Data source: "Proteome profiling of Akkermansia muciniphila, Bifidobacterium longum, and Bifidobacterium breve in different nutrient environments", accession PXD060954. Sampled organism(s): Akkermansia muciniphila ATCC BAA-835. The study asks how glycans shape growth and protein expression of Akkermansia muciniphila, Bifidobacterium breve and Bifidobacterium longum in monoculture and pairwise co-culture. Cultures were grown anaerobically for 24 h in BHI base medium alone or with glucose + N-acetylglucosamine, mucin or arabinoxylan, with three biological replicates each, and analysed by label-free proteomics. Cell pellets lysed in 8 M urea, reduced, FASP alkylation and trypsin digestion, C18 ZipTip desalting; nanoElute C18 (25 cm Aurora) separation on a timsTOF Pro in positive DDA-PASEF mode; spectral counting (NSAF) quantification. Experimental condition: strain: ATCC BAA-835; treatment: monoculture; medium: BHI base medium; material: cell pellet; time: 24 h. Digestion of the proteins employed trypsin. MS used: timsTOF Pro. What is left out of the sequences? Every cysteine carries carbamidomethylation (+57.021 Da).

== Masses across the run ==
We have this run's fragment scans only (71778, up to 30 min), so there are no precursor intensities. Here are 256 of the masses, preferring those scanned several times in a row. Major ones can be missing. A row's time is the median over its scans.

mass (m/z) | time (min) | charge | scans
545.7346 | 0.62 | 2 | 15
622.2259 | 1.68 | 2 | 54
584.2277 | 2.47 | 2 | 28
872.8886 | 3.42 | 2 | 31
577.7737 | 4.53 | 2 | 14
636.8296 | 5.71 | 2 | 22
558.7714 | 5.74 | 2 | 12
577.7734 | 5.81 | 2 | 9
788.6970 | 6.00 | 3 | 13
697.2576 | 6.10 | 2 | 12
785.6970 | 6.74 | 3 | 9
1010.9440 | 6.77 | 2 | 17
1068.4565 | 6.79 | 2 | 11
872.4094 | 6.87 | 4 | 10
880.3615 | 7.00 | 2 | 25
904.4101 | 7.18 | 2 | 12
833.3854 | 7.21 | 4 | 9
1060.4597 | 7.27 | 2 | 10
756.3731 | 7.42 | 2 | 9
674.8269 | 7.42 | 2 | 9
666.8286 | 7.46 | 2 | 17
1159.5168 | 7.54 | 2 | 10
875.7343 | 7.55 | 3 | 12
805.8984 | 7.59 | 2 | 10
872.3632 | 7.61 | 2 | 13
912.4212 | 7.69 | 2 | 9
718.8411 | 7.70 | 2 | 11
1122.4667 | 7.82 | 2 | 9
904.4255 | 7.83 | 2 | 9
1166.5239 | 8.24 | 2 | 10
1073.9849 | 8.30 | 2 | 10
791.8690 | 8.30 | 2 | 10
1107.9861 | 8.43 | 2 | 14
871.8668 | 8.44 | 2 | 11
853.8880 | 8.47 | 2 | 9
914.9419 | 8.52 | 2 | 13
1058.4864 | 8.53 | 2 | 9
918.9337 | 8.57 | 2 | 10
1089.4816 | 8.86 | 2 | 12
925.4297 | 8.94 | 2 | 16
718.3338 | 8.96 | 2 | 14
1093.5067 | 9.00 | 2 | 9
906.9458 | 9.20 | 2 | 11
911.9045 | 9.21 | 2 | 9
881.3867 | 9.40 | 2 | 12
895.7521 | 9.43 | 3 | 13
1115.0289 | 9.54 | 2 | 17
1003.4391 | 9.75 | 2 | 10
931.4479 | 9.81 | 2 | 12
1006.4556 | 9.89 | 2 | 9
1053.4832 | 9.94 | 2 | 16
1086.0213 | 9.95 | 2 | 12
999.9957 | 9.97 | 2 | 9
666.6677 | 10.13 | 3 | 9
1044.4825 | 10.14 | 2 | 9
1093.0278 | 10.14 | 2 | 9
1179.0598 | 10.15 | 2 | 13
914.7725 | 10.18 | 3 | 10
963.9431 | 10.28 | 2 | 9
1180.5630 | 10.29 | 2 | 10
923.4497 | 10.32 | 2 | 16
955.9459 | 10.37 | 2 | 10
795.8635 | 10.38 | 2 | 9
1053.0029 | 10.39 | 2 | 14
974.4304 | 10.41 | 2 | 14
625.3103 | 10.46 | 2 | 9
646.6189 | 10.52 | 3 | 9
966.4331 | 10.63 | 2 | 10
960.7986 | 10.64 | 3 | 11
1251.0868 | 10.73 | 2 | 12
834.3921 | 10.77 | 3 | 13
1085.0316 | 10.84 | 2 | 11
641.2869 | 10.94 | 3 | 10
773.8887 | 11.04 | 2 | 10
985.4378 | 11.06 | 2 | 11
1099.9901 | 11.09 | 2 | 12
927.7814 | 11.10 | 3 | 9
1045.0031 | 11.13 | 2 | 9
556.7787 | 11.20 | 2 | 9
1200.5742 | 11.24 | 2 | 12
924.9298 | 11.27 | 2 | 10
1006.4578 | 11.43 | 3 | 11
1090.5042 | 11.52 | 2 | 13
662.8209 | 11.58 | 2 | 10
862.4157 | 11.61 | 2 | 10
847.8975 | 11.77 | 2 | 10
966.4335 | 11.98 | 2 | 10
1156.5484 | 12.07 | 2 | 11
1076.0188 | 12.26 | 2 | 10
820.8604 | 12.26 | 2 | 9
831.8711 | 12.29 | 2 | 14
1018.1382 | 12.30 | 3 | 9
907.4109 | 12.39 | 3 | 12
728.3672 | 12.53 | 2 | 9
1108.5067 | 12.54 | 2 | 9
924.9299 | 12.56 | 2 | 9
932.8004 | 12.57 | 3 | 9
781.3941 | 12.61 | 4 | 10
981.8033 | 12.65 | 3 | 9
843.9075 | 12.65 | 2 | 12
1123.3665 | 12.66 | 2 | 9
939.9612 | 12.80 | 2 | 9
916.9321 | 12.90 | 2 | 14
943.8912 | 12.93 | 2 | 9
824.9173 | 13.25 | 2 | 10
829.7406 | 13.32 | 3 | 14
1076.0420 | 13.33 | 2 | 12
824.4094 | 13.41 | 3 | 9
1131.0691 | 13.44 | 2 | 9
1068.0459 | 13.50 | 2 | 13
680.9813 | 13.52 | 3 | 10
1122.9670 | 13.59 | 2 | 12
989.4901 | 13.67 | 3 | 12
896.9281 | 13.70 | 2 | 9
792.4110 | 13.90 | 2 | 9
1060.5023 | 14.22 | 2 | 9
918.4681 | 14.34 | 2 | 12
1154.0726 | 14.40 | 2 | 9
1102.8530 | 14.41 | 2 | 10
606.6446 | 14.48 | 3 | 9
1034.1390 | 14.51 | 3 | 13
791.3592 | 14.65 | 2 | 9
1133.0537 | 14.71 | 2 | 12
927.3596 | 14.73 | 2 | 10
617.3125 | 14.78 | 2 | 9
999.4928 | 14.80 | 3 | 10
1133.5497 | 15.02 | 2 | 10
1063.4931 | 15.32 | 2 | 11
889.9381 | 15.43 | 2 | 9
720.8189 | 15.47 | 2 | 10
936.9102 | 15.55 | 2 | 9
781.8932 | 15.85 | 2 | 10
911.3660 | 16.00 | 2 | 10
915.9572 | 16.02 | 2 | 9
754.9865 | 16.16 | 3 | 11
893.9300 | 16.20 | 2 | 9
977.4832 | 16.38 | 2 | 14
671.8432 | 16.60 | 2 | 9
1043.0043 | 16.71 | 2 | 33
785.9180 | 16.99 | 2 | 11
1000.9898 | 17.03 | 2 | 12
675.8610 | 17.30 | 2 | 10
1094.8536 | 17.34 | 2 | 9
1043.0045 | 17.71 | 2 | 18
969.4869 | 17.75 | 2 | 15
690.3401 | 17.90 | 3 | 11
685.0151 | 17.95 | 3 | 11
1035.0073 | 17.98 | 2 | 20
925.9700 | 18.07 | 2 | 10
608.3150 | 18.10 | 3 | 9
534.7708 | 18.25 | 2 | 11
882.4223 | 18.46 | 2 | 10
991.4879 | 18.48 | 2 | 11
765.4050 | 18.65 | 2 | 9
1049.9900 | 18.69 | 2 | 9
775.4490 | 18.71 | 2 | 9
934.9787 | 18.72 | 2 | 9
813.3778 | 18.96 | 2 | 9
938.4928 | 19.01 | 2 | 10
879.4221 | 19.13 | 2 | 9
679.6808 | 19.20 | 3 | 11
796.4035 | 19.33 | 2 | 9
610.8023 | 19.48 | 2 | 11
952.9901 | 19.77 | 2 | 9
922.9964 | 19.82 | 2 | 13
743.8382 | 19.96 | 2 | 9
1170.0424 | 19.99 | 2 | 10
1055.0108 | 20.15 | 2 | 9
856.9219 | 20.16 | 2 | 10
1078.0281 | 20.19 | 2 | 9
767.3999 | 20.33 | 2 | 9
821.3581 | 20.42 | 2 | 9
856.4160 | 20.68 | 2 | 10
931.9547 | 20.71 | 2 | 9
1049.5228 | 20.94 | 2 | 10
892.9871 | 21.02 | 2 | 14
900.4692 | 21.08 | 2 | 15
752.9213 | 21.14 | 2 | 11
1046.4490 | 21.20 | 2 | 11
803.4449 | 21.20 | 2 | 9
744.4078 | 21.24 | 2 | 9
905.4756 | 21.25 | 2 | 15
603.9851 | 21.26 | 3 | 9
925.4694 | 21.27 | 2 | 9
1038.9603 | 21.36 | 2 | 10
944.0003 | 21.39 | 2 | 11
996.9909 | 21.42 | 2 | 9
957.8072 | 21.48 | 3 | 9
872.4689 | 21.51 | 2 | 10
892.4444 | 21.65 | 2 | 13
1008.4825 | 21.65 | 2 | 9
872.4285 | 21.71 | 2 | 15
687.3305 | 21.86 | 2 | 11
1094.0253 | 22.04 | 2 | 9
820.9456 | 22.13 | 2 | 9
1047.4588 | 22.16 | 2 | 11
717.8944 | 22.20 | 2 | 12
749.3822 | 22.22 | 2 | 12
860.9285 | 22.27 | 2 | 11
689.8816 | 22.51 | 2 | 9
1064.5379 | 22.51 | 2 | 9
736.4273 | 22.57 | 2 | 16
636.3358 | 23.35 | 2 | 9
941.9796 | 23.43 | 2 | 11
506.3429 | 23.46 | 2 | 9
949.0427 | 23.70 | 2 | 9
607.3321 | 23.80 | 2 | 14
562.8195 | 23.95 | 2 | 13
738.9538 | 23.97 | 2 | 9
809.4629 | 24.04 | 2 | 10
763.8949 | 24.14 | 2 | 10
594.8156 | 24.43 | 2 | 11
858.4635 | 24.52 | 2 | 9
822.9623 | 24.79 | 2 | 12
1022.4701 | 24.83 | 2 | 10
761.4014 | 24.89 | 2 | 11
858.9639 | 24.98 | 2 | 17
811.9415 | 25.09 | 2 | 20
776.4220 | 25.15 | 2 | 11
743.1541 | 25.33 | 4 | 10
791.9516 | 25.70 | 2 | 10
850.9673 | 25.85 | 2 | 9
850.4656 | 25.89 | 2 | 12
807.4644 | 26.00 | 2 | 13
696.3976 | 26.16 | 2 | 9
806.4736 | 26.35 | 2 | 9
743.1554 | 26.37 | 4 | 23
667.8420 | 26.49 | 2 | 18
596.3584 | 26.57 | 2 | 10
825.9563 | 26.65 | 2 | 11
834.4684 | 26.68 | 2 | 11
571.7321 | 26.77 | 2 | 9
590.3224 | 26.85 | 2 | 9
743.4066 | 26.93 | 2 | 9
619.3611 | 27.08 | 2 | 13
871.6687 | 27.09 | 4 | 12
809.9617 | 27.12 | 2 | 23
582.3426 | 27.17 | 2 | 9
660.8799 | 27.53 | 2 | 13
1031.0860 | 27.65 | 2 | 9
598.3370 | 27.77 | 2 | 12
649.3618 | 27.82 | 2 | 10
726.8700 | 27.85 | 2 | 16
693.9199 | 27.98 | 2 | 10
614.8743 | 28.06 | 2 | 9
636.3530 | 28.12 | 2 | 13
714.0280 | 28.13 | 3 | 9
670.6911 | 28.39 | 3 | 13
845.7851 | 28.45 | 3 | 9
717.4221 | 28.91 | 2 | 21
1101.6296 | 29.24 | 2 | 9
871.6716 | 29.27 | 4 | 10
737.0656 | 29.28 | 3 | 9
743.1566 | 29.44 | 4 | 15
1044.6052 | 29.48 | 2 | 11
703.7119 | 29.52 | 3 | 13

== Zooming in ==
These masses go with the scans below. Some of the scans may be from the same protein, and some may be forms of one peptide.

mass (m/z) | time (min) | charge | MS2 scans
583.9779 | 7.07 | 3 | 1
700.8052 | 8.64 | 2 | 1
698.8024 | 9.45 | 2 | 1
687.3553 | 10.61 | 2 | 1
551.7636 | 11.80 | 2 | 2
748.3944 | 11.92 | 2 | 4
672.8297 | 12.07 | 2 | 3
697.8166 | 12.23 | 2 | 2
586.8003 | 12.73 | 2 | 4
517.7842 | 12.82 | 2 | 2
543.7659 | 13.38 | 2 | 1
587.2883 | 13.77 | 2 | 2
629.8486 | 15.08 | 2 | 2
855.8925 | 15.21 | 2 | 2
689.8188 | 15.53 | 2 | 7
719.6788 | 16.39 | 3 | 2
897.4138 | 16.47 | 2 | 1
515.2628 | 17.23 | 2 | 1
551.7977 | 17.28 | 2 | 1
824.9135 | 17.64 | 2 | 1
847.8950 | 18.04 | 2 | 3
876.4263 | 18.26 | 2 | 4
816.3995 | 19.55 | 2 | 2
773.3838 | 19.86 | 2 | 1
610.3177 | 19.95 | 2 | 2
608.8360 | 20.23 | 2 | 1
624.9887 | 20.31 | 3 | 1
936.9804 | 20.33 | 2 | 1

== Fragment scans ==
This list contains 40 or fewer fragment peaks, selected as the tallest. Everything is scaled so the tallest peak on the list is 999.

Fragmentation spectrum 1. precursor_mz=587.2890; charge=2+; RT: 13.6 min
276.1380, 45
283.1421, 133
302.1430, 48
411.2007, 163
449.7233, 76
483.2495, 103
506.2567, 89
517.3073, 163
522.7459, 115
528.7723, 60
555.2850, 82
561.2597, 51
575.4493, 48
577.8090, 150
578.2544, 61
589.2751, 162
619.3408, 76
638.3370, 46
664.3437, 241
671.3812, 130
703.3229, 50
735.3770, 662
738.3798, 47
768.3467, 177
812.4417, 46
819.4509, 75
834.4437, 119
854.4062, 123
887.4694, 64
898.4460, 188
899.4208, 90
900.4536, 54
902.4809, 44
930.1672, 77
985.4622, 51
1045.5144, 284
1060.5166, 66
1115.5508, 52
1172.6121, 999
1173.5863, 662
Top candidate: GAFYAM(ox)QTLR [confident]
From: Hyalurononglucosaminidase (Amuc_0052, B2ULA9)
Ion assignments:
517.31: y(4)
664.34: y(5)
735.38: y(6)
898.45: y(7)
449.72: y(7)++
1045.51: y(8)
276.14: b(3)
671.38: y(6)-CH4SO
834.44: y(7)-CH4SO

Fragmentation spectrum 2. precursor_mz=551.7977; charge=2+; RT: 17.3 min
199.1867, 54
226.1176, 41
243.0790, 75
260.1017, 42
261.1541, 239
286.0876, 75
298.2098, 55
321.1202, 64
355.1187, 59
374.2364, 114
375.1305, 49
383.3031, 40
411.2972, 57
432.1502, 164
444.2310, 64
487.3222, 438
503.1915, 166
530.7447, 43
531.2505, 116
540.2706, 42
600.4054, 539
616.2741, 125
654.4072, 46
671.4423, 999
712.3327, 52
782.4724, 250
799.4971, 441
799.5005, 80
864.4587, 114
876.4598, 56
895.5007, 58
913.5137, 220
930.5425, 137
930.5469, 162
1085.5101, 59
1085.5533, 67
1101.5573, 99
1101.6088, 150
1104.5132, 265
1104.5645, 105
Top candidate: GDMQALLLNK [confident]
From: Hyalurononglucosaminidase (Amuc_0052, B2ULA9)
Ion assignments:
261.15: y(2)
374.24: y(3)
487.32: y(4)
600.41: y(5)
671.44: y(6)
799.50: y(7)
930.54: y(8)
432.15: b(4)
503.19: b(5)
616.27: b(6)
782.47: y(7)-NH3
913.51: y(8)-NH3
286.09: b(3)-H2O
712.33: b(7)-NH3
298.21: int. ALL
375.13: int. DMQ
411.30: int. ALLL

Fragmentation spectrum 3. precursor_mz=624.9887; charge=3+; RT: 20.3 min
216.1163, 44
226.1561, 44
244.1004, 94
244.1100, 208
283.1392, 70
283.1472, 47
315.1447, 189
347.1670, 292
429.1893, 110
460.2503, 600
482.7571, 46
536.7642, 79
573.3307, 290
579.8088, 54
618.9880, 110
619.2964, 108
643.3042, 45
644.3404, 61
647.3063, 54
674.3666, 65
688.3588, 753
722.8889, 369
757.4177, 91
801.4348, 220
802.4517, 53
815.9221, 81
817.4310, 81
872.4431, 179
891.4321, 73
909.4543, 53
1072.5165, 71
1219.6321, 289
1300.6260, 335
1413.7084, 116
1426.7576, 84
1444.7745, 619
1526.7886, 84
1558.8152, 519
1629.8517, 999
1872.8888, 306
Top candidate: GWANPKPGTYLDILGDR [confident]
From: Hyalurononglucosaminidase (Amuc_0052, B2ULA9)
Ion assignments:
347.17: y(3)
460.25: y(4)
573.33: y(5)
688.36: y(6)
801.43: y(7)
482.76: y(8)++
1219.63: y(11)
674.37: y(12)++
1444.77: y(13)
722.89: y(13)++
1558.82: y(14)
1629.85: y(15)
244.11: b(2)
315.14: b(3)
429.19: b(4)
909.45: b(9)
1072.52: b(10)
536.76: b(10)++
1300.63: b(12)
1413.71: b(13)
1526.79: b(14)
1426.76: y(13)-H2O
891.43: b(9)-H2O
216.12: a(2)
618.99: precursor-H2O+++
226.16: int. PK
283.14: int. ANP
644.34: int. PKPGTY

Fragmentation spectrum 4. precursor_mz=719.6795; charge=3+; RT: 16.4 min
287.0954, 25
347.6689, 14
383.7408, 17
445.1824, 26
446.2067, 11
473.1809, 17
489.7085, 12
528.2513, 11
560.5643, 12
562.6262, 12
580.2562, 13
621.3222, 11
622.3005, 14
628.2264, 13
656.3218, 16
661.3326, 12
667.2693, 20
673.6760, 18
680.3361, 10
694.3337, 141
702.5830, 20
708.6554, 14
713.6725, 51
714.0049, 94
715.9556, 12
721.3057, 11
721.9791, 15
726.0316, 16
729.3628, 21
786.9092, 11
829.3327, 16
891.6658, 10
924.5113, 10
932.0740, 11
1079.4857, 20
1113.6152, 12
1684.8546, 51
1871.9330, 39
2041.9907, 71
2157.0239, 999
Top candidate: DGNWNIHELQQKPSGMFR [fairly confident]
From: ErfK/YbiS/YcfS/YnhG family protein (Amuc_0385, B2UNB2)
Ion assignments:
694.33: y(6)
347.67: y(6)++
729.36: y(12)++
1684.85: y(14)
2041.99: y(17)
287.10: b(3)
473.18: b(4)
1079.49: b(9)
580.26: y(5)-NH3
445.18: a(4)
713.67: precursor-H2O+++
714.00: precursor-NH3+++
2157.02: precursor
528.25: int. NWNI

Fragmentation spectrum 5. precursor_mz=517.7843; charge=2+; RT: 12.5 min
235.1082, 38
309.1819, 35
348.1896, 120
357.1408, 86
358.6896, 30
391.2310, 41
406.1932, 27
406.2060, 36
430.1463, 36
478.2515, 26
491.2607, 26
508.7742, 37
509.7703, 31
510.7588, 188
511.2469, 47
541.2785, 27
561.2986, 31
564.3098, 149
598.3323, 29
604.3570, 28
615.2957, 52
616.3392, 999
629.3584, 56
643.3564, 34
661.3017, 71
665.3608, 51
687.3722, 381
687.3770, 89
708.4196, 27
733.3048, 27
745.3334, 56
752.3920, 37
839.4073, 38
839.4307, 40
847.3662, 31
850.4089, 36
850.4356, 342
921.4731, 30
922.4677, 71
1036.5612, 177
Top candidate: IAYAPISSGR [confident]
From: ErfK/YbiS/YcfS/YnhG family protein (Amuc_0385, B2UNB2)
Ion assignments:
406.21: y(4)
616.34: y(6)
687.38: y(7)
850.44: y(8)
921.47: y(9)
348.19: b(3)
629.36: b(6)
598.33: y(6)-H2O
508.77: precursor-H2O++
235.11: int. AY

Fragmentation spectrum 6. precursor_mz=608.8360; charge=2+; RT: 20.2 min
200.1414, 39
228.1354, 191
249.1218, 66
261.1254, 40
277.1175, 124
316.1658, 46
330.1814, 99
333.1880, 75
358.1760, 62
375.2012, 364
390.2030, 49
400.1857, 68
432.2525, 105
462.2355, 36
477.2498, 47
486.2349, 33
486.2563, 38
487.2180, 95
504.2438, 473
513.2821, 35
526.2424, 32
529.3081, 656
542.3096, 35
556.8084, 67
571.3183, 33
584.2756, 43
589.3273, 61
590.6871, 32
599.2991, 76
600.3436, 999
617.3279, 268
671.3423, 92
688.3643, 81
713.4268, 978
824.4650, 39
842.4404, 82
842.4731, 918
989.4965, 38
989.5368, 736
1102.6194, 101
Top candidate: NLFEIAPVGTR [confident]
From: ErfK/YbiS/YcfS/YnhG family protein (Amuc_0385, B2UNB2)
Ion assignments:
333.19: y(3)
432.25: y(4)
529.31: y(5)
600.34: y(6)
713.43: y(7)
842.47: y(8)
989.54: y(9)
1102.62: y(10)
228.14: b(2)
375.20: b(3)
504.24: b(4)
617.33: b(5)
688.36: b(6)
824.47: y(8)-H2O
358.18: b(3)-NH3
486.23: b(4)-H2O
487.22: b(4)-NH3
671.34: b(6)-NH3
200.14: a(2)
249.12: int. FE-CO
277.12: int. FE
390.20: int. LFE

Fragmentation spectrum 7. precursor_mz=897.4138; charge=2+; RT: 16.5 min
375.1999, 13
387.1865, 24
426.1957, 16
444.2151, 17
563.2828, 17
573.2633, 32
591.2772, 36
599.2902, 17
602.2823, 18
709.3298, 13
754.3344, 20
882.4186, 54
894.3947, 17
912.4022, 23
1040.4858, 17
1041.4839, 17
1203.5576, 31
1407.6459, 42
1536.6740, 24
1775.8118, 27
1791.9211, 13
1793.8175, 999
Top candidate: GTVEGFYGTPWSHEAR [confident]
From: Hyalurononglucosaminidase (Amuc_0052, B2ULA9)
Ion assignments:
375.20: y(3)
599.29: y(5)
882.42: y(7)
1040.49: y(9)
1203.56: y(10)
602.28: y(10)++
1407.65: y(12)
1536.67: y(13)
387.19: b(4)
444.22: b(5)
591.28: b(6)
754.33: b(7)
912.40: b(9)
426.20: b(5)-H2O
573.26: b(6)-H2O
894.39: b(9)-H2O
563.28: a(6)
1793.82: precursor
1041.48: y(9) isotope

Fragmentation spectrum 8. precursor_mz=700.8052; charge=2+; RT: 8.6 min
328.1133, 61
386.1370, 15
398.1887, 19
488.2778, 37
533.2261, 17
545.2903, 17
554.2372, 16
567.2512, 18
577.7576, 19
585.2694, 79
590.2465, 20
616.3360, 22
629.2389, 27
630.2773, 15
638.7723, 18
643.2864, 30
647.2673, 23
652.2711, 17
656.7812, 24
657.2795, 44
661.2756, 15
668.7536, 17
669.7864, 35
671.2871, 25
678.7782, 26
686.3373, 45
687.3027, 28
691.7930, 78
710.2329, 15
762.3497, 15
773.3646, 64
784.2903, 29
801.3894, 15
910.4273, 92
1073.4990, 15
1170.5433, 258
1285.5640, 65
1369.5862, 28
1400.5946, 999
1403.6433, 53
Top candidate: DDPYHSSPHW(kyn)R [fairly confident]
From: Hyalurononglucosaminidase (Amuc_0052, B2ULA9)
Ion assignments:
686.34: y(5)
773.36: y(6)
910.43: y(7)
1073.50: y(8)
1170.54: y(9)
1285.56: y(10)
643.29: y(10)++
328.11: b(3)
784.29: b(7)-H2O
691.79: precursor-H2O++
1400.59: precursor

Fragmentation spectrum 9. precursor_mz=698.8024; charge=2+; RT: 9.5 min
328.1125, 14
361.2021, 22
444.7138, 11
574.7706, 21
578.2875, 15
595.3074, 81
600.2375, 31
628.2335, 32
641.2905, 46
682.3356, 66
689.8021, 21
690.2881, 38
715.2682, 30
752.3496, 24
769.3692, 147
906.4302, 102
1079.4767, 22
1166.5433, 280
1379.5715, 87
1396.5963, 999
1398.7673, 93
Compared with scan 8, the neutral mass is about 4.01 Da lighter. The peaks in common include scan 8's b(3). Shifted by that mass, divided by the ion's charge: scan 8's y(5) to 682.34, y(6) to 769.37, y(7) to 906.43, y(9) to 1166.54, y(10)++ to 641.29.
Top candidate: DDPYHSSPHWR [confident]
From: Hyalurononglucosaminidase (Amuc_0052, B2ULA9)
Ion assignments:
595.31: y(4)
682.34: y(5)
769.37: y(6)
906.43: y(7)
1166.54: y(9)
641.29: y(10)++
328.11: b(3)
628.23: b(5)
715.27: b(6)
578.29: y(4)-NH3
752.35: y(6)-NH3
444.71: y(7)-H2O++
574.77: y(9)-H2O++
600.24: a(5)
689.80: precursor-H2O++
690.29: precursor-NH3++
1396.60: precursor

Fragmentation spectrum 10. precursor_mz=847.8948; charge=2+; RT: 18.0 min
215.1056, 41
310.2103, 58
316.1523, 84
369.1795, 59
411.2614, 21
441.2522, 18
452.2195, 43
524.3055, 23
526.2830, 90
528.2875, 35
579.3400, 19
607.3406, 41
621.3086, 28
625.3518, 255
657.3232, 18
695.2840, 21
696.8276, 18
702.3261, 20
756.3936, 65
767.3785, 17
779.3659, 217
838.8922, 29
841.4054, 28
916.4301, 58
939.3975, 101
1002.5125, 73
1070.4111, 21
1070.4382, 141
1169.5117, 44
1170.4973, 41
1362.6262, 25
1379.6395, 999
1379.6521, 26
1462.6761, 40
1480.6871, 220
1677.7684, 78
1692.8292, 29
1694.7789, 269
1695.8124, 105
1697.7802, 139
Top candidate: DVTPLVMCPTEYNR [confident]
From: Hyalurononglucosaminidase (Amuc_0052, B2ULA9)
Ion assignments:
452.22: y(3)
779.37: y(6)
939.40: y(7)
1070.44: y(8)
1169.51: y(9)
1379.64: y(11)
1480.69: y(12)
215.11: b(2)
316.15: b(3)
526.28: b(5)
625.35: b(6)
756.39: b(7)
916.43: b(8)
1362.63: y(11)-NH3
1462.68: y(12)-H2O
607.34: b(6)-H2O
838.89: precursor-H2O++
1694.78: precursor
310.21: int. PLV
411.26: int. VTPL
441.25: int. PLVM

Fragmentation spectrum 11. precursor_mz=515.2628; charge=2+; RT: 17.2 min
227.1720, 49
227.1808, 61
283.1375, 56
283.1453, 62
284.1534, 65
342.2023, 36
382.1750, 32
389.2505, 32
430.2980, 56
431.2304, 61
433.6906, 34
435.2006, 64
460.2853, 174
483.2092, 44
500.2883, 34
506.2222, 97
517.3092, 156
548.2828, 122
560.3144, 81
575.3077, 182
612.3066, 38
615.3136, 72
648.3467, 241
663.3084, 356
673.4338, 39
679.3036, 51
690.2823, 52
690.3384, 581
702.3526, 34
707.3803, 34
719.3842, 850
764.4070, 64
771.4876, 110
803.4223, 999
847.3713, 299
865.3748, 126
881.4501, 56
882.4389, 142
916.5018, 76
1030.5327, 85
Top candidate: FYAMQTLR [confident]
From: Hyalurononglucosaminidase (Amuc_0052, B2ULA9)
Ion assignments:
389.25: y(3)
517.31: y(4)
648.35: y(5)
719.38: y(6)
882.44: y(7)
382.18: b(3)
500.29: y(4)-NH3
702.35: y(6)-NH3
283.15: a(2)

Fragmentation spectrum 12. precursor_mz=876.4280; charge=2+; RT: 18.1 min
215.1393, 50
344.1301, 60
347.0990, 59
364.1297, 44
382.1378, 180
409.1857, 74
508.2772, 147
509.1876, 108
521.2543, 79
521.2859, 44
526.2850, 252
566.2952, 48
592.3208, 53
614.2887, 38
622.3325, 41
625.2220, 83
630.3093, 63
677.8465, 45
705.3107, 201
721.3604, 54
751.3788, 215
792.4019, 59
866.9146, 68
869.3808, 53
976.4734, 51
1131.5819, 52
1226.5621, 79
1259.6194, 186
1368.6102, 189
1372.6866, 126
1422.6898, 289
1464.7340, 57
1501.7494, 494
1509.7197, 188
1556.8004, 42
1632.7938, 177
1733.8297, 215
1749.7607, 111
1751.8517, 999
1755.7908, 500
Top candidate: ELSPVPSSHIPVEEMT [confident]
From: ErfK/YbiS/YcfS/YnhG family protein (Amuc_0385, B2UNB2)
Ion assignments:
509.19: y(4)
705.31: y(6)
1226.56: y(11)
1422.69: y(13)
1509.72: y(14)
526.29: b(5)
622.33: b(12)++
1501.75: b(14)
751.38: b(14)++
1632.79: b(15)
508.28: b(5)-H2O
677.85: b(13)-H2O++
215.14: a(2)
1751.85: precursor

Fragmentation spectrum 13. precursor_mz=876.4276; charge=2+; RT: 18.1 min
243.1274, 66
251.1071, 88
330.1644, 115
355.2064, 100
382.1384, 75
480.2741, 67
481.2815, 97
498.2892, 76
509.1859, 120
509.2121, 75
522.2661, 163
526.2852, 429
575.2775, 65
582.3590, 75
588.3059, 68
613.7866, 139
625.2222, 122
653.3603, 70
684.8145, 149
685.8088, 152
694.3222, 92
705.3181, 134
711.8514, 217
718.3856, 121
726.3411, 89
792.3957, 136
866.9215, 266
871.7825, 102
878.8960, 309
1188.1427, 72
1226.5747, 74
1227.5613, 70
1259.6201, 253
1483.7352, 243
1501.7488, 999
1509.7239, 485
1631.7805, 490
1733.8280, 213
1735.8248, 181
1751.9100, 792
The same precursor as scan 12 and at about the same time. The peaks in common include scan 12's b(5), b(14), y(4), y(6), y(11) and y(14).
Top candidate: ELSPVPSSHIPVEEMT [fairly confident]
From: ErfK/YbiS/YcfS/YnhG family protein (Amuc_0385, B2UNB2)
Ion assignments:
251.11: y(2)
509.19: y(4)
705.32: y(6)
1226.57: y(11)
613.79: y(11)++
711.85: y(13)++
1509.72: y(14)
330.16: b(3)
526.29: b(5)
1501.75: b(14)
1483.74: b(14)-H2O
498.29: a(5)
522.27: int. PSSHI

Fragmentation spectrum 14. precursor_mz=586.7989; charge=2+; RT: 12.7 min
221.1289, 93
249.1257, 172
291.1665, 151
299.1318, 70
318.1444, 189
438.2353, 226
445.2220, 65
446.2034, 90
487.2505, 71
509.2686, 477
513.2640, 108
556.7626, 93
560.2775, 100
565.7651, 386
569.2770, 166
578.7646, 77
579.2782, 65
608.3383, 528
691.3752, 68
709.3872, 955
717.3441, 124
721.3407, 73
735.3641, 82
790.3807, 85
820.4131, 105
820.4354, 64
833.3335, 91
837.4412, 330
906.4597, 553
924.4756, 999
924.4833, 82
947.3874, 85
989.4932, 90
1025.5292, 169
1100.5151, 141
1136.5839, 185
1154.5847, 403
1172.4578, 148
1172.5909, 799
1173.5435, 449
Top candidate: FTSQTVAFSGK [confident]
From: Hyalurononglucosaminidase (Amuc_0052, B2ULA9)
Ion assignments:
291.17: y(3)
438.24: y(4)
509.27: y(5)
608.34: y(6)
709.39: y(7)
837.44: y(8)
924.48: y(9)
1025.53: y(10)
513.26: y(10)++
249.13: b(2)
735.36: b(7)
691.38: y(7)-H2O
820.41: y(8)-NH3
906.46: y(9)-H2O
318.14: b(3)-H2O
446.20: b(4)-H2O
717.34: b(7)-H2O
221.13: a(2)
1172.59: precursor

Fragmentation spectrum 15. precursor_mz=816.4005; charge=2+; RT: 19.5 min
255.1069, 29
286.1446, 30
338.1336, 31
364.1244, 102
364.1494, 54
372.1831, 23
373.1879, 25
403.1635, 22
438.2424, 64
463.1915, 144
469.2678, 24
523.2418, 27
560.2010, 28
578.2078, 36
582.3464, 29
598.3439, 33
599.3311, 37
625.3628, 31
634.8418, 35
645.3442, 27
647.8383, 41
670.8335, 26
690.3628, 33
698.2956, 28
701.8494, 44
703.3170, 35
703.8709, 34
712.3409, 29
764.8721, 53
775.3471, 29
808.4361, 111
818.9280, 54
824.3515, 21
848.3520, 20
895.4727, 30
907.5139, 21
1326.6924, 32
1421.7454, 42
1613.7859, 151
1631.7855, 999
Top candidate: EN(-nh3)HVDFVWAIHPGK [tentative]
From: Hyalurononglucosaminidase (Amuc_0052, B2ULA9), if the peptide is right
Ion assignments:
438.24: y(4)
808.44: y(7)
907.51: y(8)
634.84: y(11)++
364.12: b(3)
463.19: b(4)
824.35: b(7)
560.20: b(5)-H2O
1631.79: precursor

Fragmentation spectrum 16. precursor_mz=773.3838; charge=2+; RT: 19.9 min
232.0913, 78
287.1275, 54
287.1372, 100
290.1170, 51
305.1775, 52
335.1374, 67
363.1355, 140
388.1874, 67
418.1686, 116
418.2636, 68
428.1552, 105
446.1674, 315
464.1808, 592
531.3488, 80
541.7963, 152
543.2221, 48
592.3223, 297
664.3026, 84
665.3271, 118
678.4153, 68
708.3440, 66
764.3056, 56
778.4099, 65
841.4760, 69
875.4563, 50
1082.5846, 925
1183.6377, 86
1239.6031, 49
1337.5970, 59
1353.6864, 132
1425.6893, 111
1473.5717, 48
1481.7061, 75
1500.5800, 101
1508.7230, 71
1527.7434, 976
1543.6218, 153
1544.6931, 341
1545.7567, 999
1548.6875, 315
Top candidate: SSGMTPSGYFLIASK [confident]
From: ErfK/YbiS/YcfS/YnhG family protein (Amuc_0385, B2UNB2)
Ion assignments:
305.18: y(3)
418.26: y(4)
531.35: y(5)
678.42: y(6)
841.48: y(7)
1082.58: y(10)
541.80: y(10)++
1183.64: y(11)
592.32: y(11)++
232.09: b(3)
363.14: b(4)
464.18: b(5)
1353.69: y(13)-H2O
446.17: b(5)-H2O
543.22: b(6)-H2O
335.14: a(4)
1545.76: precursor
290.12: int. GMT
665.33: int. PSGYFL

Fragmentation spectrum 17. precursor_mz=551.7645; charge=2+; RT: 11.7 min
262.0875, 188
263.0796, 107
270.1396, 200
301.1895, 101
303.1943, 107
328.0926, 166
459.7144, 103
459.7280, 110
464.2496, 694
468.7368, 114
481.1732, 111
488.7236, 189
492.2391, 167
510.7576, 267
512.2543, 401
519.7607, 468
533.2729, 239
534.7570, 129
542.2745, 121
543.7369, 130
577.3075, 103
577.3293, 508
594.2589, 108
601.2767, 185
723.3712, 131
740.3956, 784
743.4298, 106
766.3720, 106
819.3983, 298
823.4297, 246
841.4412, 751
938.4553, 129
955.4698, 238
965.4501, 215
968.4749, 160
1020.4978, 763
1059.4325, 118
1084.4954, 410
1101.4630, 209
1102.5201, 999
Top candidate: M(ox)NTYIYGPK [confident]
From: Hyalurononglucosaminidase (Amuc_0052, B2ULA9)
Ion assignments:
301.19: y(3)
464.25: y(4)
577.33: y(5)
740.40: y(6)
841.44: y(7)
955.47: y(8)
262.09: b(2)
723.37: y(6)-NH3
823.43: y(7)-H2O
938.46: y(8)-NH3
1102.52: precursor

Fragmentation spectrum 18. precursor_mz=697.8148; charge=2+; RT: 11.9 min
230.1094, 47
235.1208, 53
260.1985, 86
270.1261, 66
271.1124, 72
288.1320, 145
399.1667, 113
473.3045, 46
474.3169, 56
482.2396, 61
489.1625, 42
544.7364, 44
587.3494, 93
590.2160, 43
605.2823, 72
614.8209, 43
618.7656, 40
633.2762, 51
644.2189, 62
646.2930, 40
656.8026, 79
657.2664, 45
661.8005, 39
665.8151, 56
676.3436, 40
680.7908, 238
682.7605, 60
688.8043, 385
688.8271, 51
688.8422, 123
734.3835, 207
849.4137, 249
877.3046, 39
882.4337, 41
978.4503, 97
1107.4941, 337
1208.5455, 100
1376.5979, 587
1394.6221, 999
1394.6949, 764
Top candidate: WTEEDM(ox)NNVIK [confident]
From: Hyalurononglucosaminidase (Amuc_0052, B2ULA9)
Ion assignments:
260.20: y(2)
473.30: y(4)
587.35: y(5)
734.38: y(6)
849.41: y(7)
978.45: y(8)
1107.49: y(9)
1208.55: y(10)
288.13: b(2)
270.13: b(2)-H2O
399.17: b(3)-H2O
665.82: precursor-CH4SO++
688.80: precursor-H2O++
1394.62: precursor

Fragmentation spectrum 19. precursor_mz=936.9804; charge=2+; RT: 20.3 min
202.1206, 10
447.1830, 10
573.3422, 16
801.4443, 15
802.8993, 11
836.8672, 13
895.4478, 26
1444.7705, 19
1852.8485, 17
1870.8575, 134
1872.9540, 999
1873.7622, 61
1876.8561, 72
The same neutral mass as scan 3, in a different charge state and at about the same time. Shared peaks include scan 3's y(5), y(7) and y(13).
Top candidate: GWANPKPGTYLDILGDR [tentative]
From: Hyalurononglucosaminidase (Amuc_0052, B2ULA9), if the peptide is right
Ion assignments:
573.34: y(5)
801.44: y(7)
1444.77: y(13)
1872.95: precursor

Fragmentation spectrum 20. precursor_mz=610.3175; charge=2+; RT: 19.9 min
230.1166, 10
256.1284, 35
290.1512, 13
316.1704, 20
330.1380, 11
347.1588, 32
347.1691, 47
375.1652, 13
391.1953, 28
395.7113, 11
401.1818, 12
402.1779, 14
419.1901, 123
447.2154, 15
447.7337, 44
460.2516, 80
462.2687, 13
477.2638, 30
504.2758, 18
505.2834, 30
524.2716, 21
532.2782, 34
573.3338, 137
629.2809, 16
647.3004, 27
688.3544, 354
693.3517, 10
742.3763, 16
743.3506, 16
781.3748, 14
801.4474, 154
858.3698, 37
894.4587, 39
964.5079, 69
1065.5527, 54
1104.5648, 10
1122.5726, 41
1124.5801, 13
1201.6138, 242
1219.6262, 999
Compared with scan 3, the neutral mass is about 653.32 Da lighter. Shared peaks include scan 3's y(3), y(4), y(5), y(6) and y(7). Moved by the same mass: that scan's b(9) to 256.13 (b(3) here), b(10) to 419.19 (b(4) here), b(12) to 647.30 (b(6) here).
Top candidate: PGTYLDILGDR [confident]
From: Hyalurononglucosaminidase (Amuc_0052, B2ULA9)
Ion assignments:
290.15: y(2)
347.17: y(3)
460.25: y(4)
573.33: y(5)
688.35: y(6)
801.45: y(7)
964.51: y(8)
1065.55: y(9)
1122.57: y(10)
256.13: b(3)
419.19: b(4)
532.28: b(5)
647.30: b(6)
330.14: y(3)-NH3
524.27: y(9)-H2O++
1104.56: y(10)-H2O
401.18: b(4)-H2O
629.28: b(6)-H2O
742.38: b(7)-H2O
391.20: a(4)
1219.63: precursor

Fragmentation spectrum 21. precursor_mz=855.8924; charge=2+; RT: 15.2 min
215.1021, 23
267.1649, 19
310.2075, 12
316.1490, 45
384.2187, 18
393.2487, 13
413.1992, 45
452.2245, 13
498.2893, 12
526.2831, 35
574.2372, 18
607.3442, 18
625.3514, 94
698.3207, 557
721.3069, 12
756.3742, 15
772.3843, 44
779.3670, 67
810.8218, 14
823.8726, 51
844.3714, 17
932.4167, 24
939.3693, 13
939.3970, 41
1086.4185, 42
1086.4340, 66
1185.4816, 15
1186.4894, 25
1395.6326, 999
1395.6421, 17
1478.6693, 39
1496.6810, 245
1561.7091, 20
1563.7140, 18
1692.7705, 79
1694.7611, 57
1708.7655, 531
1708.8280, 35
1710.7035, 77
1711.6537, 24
Compared with scan 10, this peptide measures about 16.00 Da heavier. Recurring here: scan 10's b(2), b(3), b(5), b(6), y(3), y(6) and y(7). Moved by the same mass: scan 10's b(7) to 772.38, b(8) to 932.42, y(8) to 1086.43, y(9) to 1185.48, y(11) to 1395.64.
Top candidate: DVTPLVM(ox)CPTEYNR [confident]
From: Hyalurononglucosaminidase (Amuc_0052, B2ULA9)
Ion assignments:
452.22: y(3)
779.37: y(6)
939.40: y(7)
1086.43: y(8)
1185.48: y(9)
1395.64: y(11)
698.32: y(11)++
1496.68: y(12)
215.10: b(2)
316.15: b(3)
413.20: b(4)
526.28: b(5)
625.35: b(6)
772.38: b(7)
932.42: b(8)
1478.67: y(12)-H2O
607.34: b(6)-H2O
498.29: a(5)

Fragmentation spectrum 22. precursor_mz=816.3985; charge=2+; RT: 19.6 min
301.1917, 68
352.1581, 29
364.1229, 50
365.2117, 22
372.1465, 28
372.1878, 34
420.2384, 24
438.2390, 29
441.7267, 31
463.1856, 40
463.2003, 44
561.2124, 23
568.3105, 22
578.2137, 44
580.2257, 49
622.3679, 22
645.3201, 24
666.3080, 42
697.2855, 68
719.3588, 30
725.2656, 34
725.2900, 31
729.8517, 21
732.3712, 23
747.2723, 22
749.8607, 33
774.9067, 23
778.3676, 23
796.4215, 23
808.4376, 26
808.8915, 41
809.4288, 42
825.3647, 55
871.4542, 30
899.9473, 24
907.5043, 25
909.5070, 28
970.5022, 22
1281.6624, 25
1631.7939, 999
Top candidate: EN(-nh3)HVDFVWAIHPGK [leaning]
From: Hyalurononglucosaminidase (Amuc_0052, B2ULA9), if the peptide is right
Ion assignments:
301.19: y(3)
438.24: y(4)
622.37: y(6)
808.44: y(7)
907.50: y(8)
364.12: b(3)
463.20: b(4)
578.21: b(5)
725.29: b(6)
666.31: b(11)++
697.29: a(6)
1631.79: precursor

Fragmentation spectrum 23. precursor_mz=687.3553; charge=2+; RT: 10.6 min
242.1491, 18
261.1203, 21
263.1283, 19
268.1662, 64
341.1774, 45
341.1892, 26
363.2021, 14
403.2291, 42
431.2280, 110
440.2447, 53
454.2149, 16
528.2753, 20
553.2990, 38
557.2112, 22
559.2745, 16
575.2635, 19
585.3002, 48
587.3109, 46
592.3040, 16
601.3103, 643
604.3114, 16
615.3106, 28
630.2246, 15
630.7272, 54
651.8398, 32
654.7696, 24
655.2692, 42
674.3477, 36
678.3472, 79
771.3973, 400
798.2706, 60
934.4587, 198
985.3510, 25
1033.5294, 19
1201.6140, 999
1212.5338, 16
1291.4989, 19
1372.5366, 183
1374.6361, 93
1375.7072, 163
Top candidate: ATPAVYPSPQQSK [confident]
From: Hyalurononglucosaminidase (Amuc_0052, B2ULA9)
Ion assignments:
587.31: y(5)
674.35: y(6)
771.40: y(7)
934.46: y(8)
1033.53: y(9)
1201.61: y(11)
601.31: y(11)++
651.84: y(12)++
341.18: b(4)
440.24: b(5)
592.30: y(11)-H2O++
585.30: b(6)-H2O
242.15: a(3)
678.35: precursor-H2O++
261.12: int. YP
268.17: int. PAV
431.23: int. PAVY
528.28: int. PAVYP
615.31: int. PAVYPS

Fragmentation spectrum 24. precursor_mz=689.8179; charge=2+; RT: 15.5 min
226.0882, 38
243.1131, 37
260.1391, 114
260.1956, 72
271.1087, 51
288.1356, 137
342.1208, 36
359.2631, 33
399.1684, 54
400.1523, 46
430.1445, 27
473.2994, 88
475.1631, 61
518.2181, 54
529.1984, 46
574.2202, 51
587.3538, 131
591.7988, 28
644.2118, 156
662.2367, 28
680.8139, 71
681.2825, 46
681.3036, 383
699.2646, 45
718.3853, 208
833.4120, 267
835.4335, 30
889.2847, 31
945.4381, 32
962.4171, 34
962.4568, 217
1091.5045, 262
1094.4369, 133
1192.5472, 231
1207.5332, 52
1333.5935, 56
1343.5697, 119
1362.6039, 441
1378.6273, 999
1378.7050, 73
Relative to scan 18, this peptide measures about 15.99 Da lighter. The peaks in common include that scan's b(2), y(2), y(4) and y(5). Moved by the same mass: that scan's y(6) to 718.39, y(7) to 833.41, y(8) to 962.46, y(9) to 1091.50, y(10) to 1192.55.
Top candidate: WTEEDMNNVIK [confident]
From: Hyalurononglucosaminidase (Amuc_0052, B2ULA9)
Ion assignments:
260.20: y(2)
359.26: y(3)
473.30: y(4)
587.35: y(5)
718.39: y(6)
833.41: y(7)
962.46: y(8)
1091.50: y(9)
1192.55: y(10)
288.14: b(2)
945.44: y(8)-NH3
399.17: b(3)-H2O
260.14: a(2)
680.81: precursor-H2O++
681.30: precursor-NH3++
1378.63: precursor
475.16: int. TEED

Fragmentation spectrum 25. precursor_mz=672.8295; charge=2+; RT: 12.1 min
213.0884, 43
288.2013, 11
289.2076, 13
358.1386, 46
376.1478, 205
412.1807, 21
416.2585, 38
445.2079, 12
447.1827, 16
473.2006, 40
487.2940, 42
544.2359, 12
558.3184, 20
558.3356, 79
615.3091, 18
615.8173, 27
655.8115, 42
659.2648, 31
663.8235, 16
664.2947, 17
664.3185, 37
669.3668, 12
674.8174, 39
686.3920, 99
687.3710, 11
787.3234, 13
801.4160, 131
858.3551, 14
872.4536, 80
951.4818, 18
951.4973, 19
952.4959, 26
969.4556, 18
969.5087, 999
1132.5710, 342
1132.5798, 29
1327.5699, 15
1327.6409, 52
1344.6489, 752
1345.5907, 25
Top candidate: DPYPADQAAQIR [confident]
From: Hyalurononglucosaminidase (Amuc_0052, B2ULA9)
Ion assignments:
288.20: y(2)
416.26: y(3)
487.29: y(4)
558.34: y(5)
686.39: y(6)
801.42: y(7)
872.45: y(8)
969.51: y(9)
1132.57: y(10)
615.31: y(11)++
213.09: b(2)
376.15: b(3)
473.20: b(4)
544.24: b(5)
659.26: b(6)
787.32: b(7)
858.36: b(8)
669.37: y(6)-NH3
951.50: y(9)-H2O
358.14: b(3)-H2O
445.21: a(4)
663.82: precursor-H2O++
664.32: precursor-NH3++
1344.65: precursor
412.18: int. PADQ
447.18: int. YPAD

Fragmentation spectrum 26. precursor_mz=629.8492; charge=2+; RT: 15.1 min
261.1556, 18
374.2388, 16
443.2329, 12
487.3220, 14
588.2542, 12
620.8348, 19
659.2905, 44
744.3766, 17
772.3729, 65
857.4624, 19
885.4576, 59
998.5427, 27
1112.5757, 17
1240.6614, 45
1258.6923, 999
Against scan 2, this peptide measures about 156.10 Da heavier. Recurring here: scan 2's y(2), y(3) and y(4). Moved by the same mass: that scan's b(4) to 588.25 (b(5) here), b(5) to 659.29 (b(6) here), b(6) to 772.37 (b(7) here).
Top candidate: RGDMQALLLNK [confident]
From: Hyalurononglucosaminidase (Amuc_0052, B2ULA9)
Ion assignments:
261.16: y(2)
374.24: y(3)
487.32: y(4)
588.25: b(5)
659.29: b(6)
772.37: b(7)
885.46: b(8)
443.23: b(8)++
998.54: b(9)
1112.58: b(10)
744.38: a(7)
857.46: a(8)
1258.69: precursor

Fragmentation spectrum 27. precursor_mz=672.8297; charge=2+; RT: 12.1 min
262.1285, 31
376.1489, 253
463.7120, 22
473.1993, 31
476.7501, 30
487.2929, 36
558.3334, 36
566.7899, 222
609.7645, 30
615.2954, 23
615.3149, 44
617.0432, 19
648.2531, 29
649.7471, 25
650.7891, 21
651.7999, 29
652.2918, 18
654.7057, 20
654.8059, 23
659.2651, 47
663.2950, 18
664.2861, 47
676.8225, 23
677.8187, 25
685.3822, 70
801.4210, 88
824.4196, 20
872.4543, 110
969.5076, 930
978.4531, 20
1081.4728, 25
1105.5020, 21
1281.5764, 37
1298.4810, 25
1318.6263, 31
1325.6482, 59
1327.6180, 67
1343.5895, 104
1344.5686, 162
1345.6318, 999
Same precursor as scan 25 and at about the same time. The peaks in common include that scan's b(4), b(6), y(4), y(5), y(7), y(8), y(9) and y(11)++.
Top candidate: DPYPADQAAQIR [confident]
From: Hyalurononglucosaminidase (Amuc_0052, B2ULA9)
Ion assignments:
487.29: y(4)
558.33: y(5)
801.42: y(7)
872.45: y(8)
969.51: y(9)
566.79: y(10)++
615.31: y(11)++
376.15: b(3)
473.20: b(4)
659.27: b(6)

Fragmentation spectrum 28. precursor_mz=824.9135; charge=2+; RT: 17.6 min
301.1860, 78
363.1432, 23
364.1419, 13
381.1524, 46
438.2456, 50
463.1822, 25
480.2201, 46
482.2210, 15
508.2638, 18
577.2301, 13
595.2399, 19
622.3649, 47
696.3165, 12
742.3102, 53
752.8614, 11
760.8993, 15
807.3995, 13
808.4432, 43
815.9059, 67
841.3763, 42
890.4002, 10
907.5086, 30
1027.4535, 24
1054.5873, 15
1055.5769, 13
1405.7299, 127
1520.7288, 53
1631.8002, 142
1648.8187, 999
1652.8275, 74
Top candidate: ENHVDFVWAIHPGK [confident]
From: Hyalurononglucosaminidase (Amuc_0052, B2ULA9)
Ion assignments:
301.19: y(3)
438.25: y(4)
622.36: y(6)
808.44: y(7)
907.51: y(8)
1054.59: y(9)
1405.73: y(12)
381.15: b(3)
480.22: b(4)
595.24: b(5)
742.31: b(6)
841.38: b(7)
1027.45: b(8)
363.14: b(3)-H2O
577.23: b(5)-H2O
815.91: precursor-H2O++
1648.82: precursor
508.26: int. WAIH

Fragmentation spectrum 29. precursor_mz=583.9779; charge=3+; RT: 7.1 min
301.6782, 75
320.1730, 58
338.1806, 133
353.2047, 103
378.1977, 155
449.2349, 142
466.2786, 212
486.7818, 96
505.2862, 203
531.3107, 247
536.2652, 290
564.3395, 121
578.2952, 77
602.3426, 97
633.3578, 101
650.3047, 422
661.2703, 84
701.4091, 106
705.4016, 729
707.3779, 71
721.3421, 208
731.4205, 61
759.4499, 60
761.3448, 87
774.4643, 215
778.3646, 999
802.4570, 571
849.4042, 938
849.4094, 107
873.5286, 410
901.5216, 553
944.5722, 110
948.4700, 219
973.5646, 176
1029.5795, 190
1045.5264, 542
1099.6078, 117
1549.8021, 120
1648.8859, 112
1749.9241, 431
Top candidate: TVHKPAAPVAGANSASSGK [confident]
From: ErfK/YbiS/YcfS/YnhG family protein (Amuc_0385, B2UNB2)
Ion assignments:
378.20: y(4)
449.23: y(5)
536.27: y(6)
650.30: y(7)
721.34: y(8)
778.36: y(9)
849.40: y(10)
948.47: y(11)
1045.53: y(12)
1549.80: y(17)
1648.89: y(18)
338.18: b(3)
466.28: b(4)
705.40: b(7)
353.20: b(7)++
802.46: b(8)
901.52: b(9)
486.78: b(10)++
1029.58: b(11)
761.34: y(9)-NH3
320.17: b(3)-H2O
774.46: a(8)
873.53: a(9)
578.30: precursor-NH3+++
1749.92: precursor

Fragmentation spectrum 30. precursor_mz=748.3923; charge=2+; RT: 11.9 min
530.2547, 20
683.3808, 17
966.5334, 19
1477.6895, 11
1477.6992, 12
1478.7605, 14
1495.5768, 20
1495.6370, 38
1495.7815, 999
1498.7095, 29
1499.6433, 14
Top candidate: SGKEQDIILSMFK [tentative]
From: a variant or close relative of Hyalurononglucosaminidase (Amuc_0052, B2ULA9), if the peptide is right
Ion assignments:
966.53: y(8)
530.25: b(5)
1495.78: precursor

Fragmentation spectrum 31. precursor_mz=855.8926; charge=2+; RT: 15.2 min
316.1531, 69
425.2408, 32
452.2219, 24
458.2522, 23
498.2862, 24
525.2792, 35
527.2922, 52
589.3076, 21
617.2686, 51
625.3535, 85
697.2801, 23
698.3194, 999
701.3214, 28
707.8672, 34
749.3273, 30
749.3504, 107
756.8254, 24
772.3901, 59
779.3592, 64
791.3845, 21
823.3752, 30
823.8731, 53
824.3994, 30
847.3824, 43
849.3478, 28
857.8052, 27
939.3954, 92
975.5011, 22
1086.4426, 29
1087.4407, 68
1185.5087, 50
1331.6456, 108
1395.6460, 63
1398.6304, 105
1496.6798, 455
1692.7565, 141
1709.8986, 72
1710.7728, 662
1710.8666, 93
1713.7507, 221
The same precursor as scan 21 and at about the same time. Shared peaks include that scan's b(7), y(3), y(6), y(7), y(8), y(11), y(11)++ and y(12).
Top candidate: DVTPLVM(ox)CPTEYNR [confident]
From: Hyalurononglucosaminidase (Amuc_0052, B2ULA9)
Ion assignments:
452.22: y(3)
779.36: y(6)
939.40: y(7)
1086.44: y(8)
1185.51: y(9)
1395.65: y(11)
698.32: y(11)++
1496.68: y(12)
316.15: b(3)
625.35: b(6)
772.39: b(7)
1331.65: y(11)-CH4SO
847.38: precursor-NH3++
1710.77: precursor

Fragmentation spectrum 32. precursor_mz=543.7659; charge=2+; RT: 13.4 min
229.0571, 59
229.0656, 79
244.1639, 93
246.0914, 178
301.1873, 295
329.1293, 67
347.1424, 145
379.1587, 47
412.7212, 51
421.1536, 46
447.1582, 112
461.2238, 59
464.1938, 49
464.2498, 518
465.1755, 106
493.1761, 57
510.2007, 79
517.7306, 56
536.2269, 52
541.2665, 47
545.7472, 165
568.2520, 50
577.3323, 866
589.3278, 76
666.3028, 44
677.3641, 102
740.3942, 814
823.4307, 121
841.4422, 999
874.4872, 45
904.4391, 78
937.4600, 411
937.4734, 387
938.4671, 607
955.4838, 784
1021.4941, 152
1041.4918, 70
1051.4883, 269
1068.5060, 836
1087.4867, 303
Relative to scan 17, the neutral mass is about 16.00 Da lighter. Recurring here: scan 17's y(3), y(4), y(5), y(6), y(7) and y(8). Moved by the same mass: scan 17's b(2) to 246.09.
Top candidate: MNTYIYGPK [confident]
From: Hyalurononglucosaminidase (Amuc_0052, B2ULA9)
Ion assignments:
244.16: y(2)
301.19: y(3)
464.25: y(4)
577.33: y(5)
740.39: y(6)
841.44: y(7)
955.48: y(8)
246.09: b(2)
347.14: b(3)
510.20: b(4)
823.43: y(7)-H2O
937.47: y(8)-H2O
938.47: y(8)-NH3
229.07: b(2)-NH3
329.13: b(3)-H2O
493.18: b(4)-NH3
379.16: int. NTY
541.27: int. TYIY

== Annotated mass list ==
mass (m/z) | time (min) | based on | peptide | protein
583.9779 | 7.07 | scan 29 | TVHKPAAPVAGANSASSGK | ErfK/YbiS/YcfS/YnhG family protein (B2UNB2)
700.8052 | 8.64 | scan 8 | DDPYHSSPHW(kyn)R | Hyalurononglucosaminidase (B2ULA9)
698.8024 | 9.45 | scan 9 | DDPYHSSPHWR | Hyalurononglucosaminidase (B2ULA9)
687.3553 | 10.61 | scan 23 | ATPAVYPSPQQSK | Hyalurononglucosaminidase (B2ULA9)
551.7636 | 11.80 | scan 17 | M(ox)NTYIYGPK | Hyalurononglucosaminidase (B2ULA9)
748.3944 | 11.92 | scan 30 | SGKEQDIILSMFK (uncertain) | a variant or close relative of Hyalurononglucosaminidase (B2ULA9), if the peptide is right
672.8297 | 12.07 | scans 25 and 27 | DPYPADQAAQIR | Hyalurononglucosaminidase (B2ULA9)
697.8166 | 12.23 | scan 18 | WTEEDM(ox)NNVIK | Hyalurononglucosaminidase (B2ULA9)
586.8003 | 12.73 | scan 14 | FTSQTVAFSGK | Hyalurononglucosaminidase (B2ULA9)
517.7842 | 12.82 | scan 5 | IAYAPISSGR | ErfK/YbiS/YcfS/YnhG family protein (B2UNB2)
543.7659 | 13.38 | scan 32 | MNTYIYGPK | Hyalurononglucosaminidase (B2ULA9)
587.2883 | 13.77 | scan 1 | GAFYAM(ox)QTLR | Hyalurononglucosaminidase (B2ULA9)
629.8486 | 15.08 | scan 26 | RGDMQALLLNK | Hyalurononglucosaminidase (B2ULA9)
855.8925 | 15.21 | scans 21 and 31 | DVTPLVM(ox)CPTEYNR | Hyalurononglucosaminidase (B2ULA9)
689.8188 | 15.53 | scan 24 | WTEEDMNNVIK | Hyalurononglucosaminidase (B2ULA9)
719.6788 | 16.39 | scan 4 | DGNWNIHELQQKPSGMFR | ErfK/YbiS/YcfS/YnhG family protein (B2UNB2)
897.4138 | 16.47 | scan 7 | GTVEGFYGTPWSHEAR | Hyalurononglucosaminidase (B2ULA9)
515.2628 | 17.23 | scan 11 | FYAMQTLR | Hyalurononglucosaminidase (B2ULA9)
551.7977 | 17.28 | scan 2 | GDMQALLLNK | Hyalurononglucosaminidase (B2ULA9)
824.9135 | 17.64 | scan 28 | ENHVDFVWAIHPGK | Hyalurononglucosaminidase (B2ULA9)
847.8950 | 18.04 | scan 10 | DVTPLVMCPTEYNR | Hyalurononglucosaminidase (B2ULA9)
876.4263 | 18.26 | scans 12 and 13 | ELSPVPSSHIPVEEMT | ErfK/YbiS/YcfS/YnhG family protein (B2UNB2)
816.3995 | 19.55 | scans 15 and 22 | EN(-nh3)HVDFVWAIHPGK (uncertain) | Hyalurononglucosaminidase (B2ULA9), if the peptide is right
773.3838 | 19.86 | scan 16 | SSGMTPSGYFLIASK | ErfK/YbiS/YcfS/YnhG family protein (B2UNB2)
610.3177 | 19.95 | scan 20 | PGTYLDILGDR | Hyalurononglucosaminidase (B2ULA9)
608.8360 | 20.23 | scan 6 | NLFEIAPVGTR | ErfK/YbiS/YcfS/YnhG family protein (B2UNB2)
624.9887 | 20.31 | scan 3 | GWANPKPGTYLDILGDR | Hyalurononglucosaminidase (B2ULA9)
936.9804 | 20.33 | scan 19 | GWANPKPGTYLDILGDR (uncertain) | Hyalurononglucosaminidase (B2ULA9), if the peptide is right

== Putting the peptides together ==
- Scans 1, 2, 3, 7, 8, 9, 10, 11, 14, 17, 18, 20, 21, 23, 24, 25, 26, 27, 28, 31 and 32: 15 peptides of Hyalurononglucosaminidase (Amuc_0052, B2ULA9). These scans cover residues 24-47, 92-101, 129-144, 156-187, 195-208, 212-222, 248-258 and 269-299 of its 953 residues. Scans 15, 19, 22 and 30 may belong here too.
- Scans 4, 5, 6, 12, 13, 16 and 29: 6 peptides of ErfK/YbiS/YcfS/YnhG family protein (Amuc_0385, B2UNB2). These scans cover residues 33-48, 94-118, 193-203 and 208-244 of its 292 residues.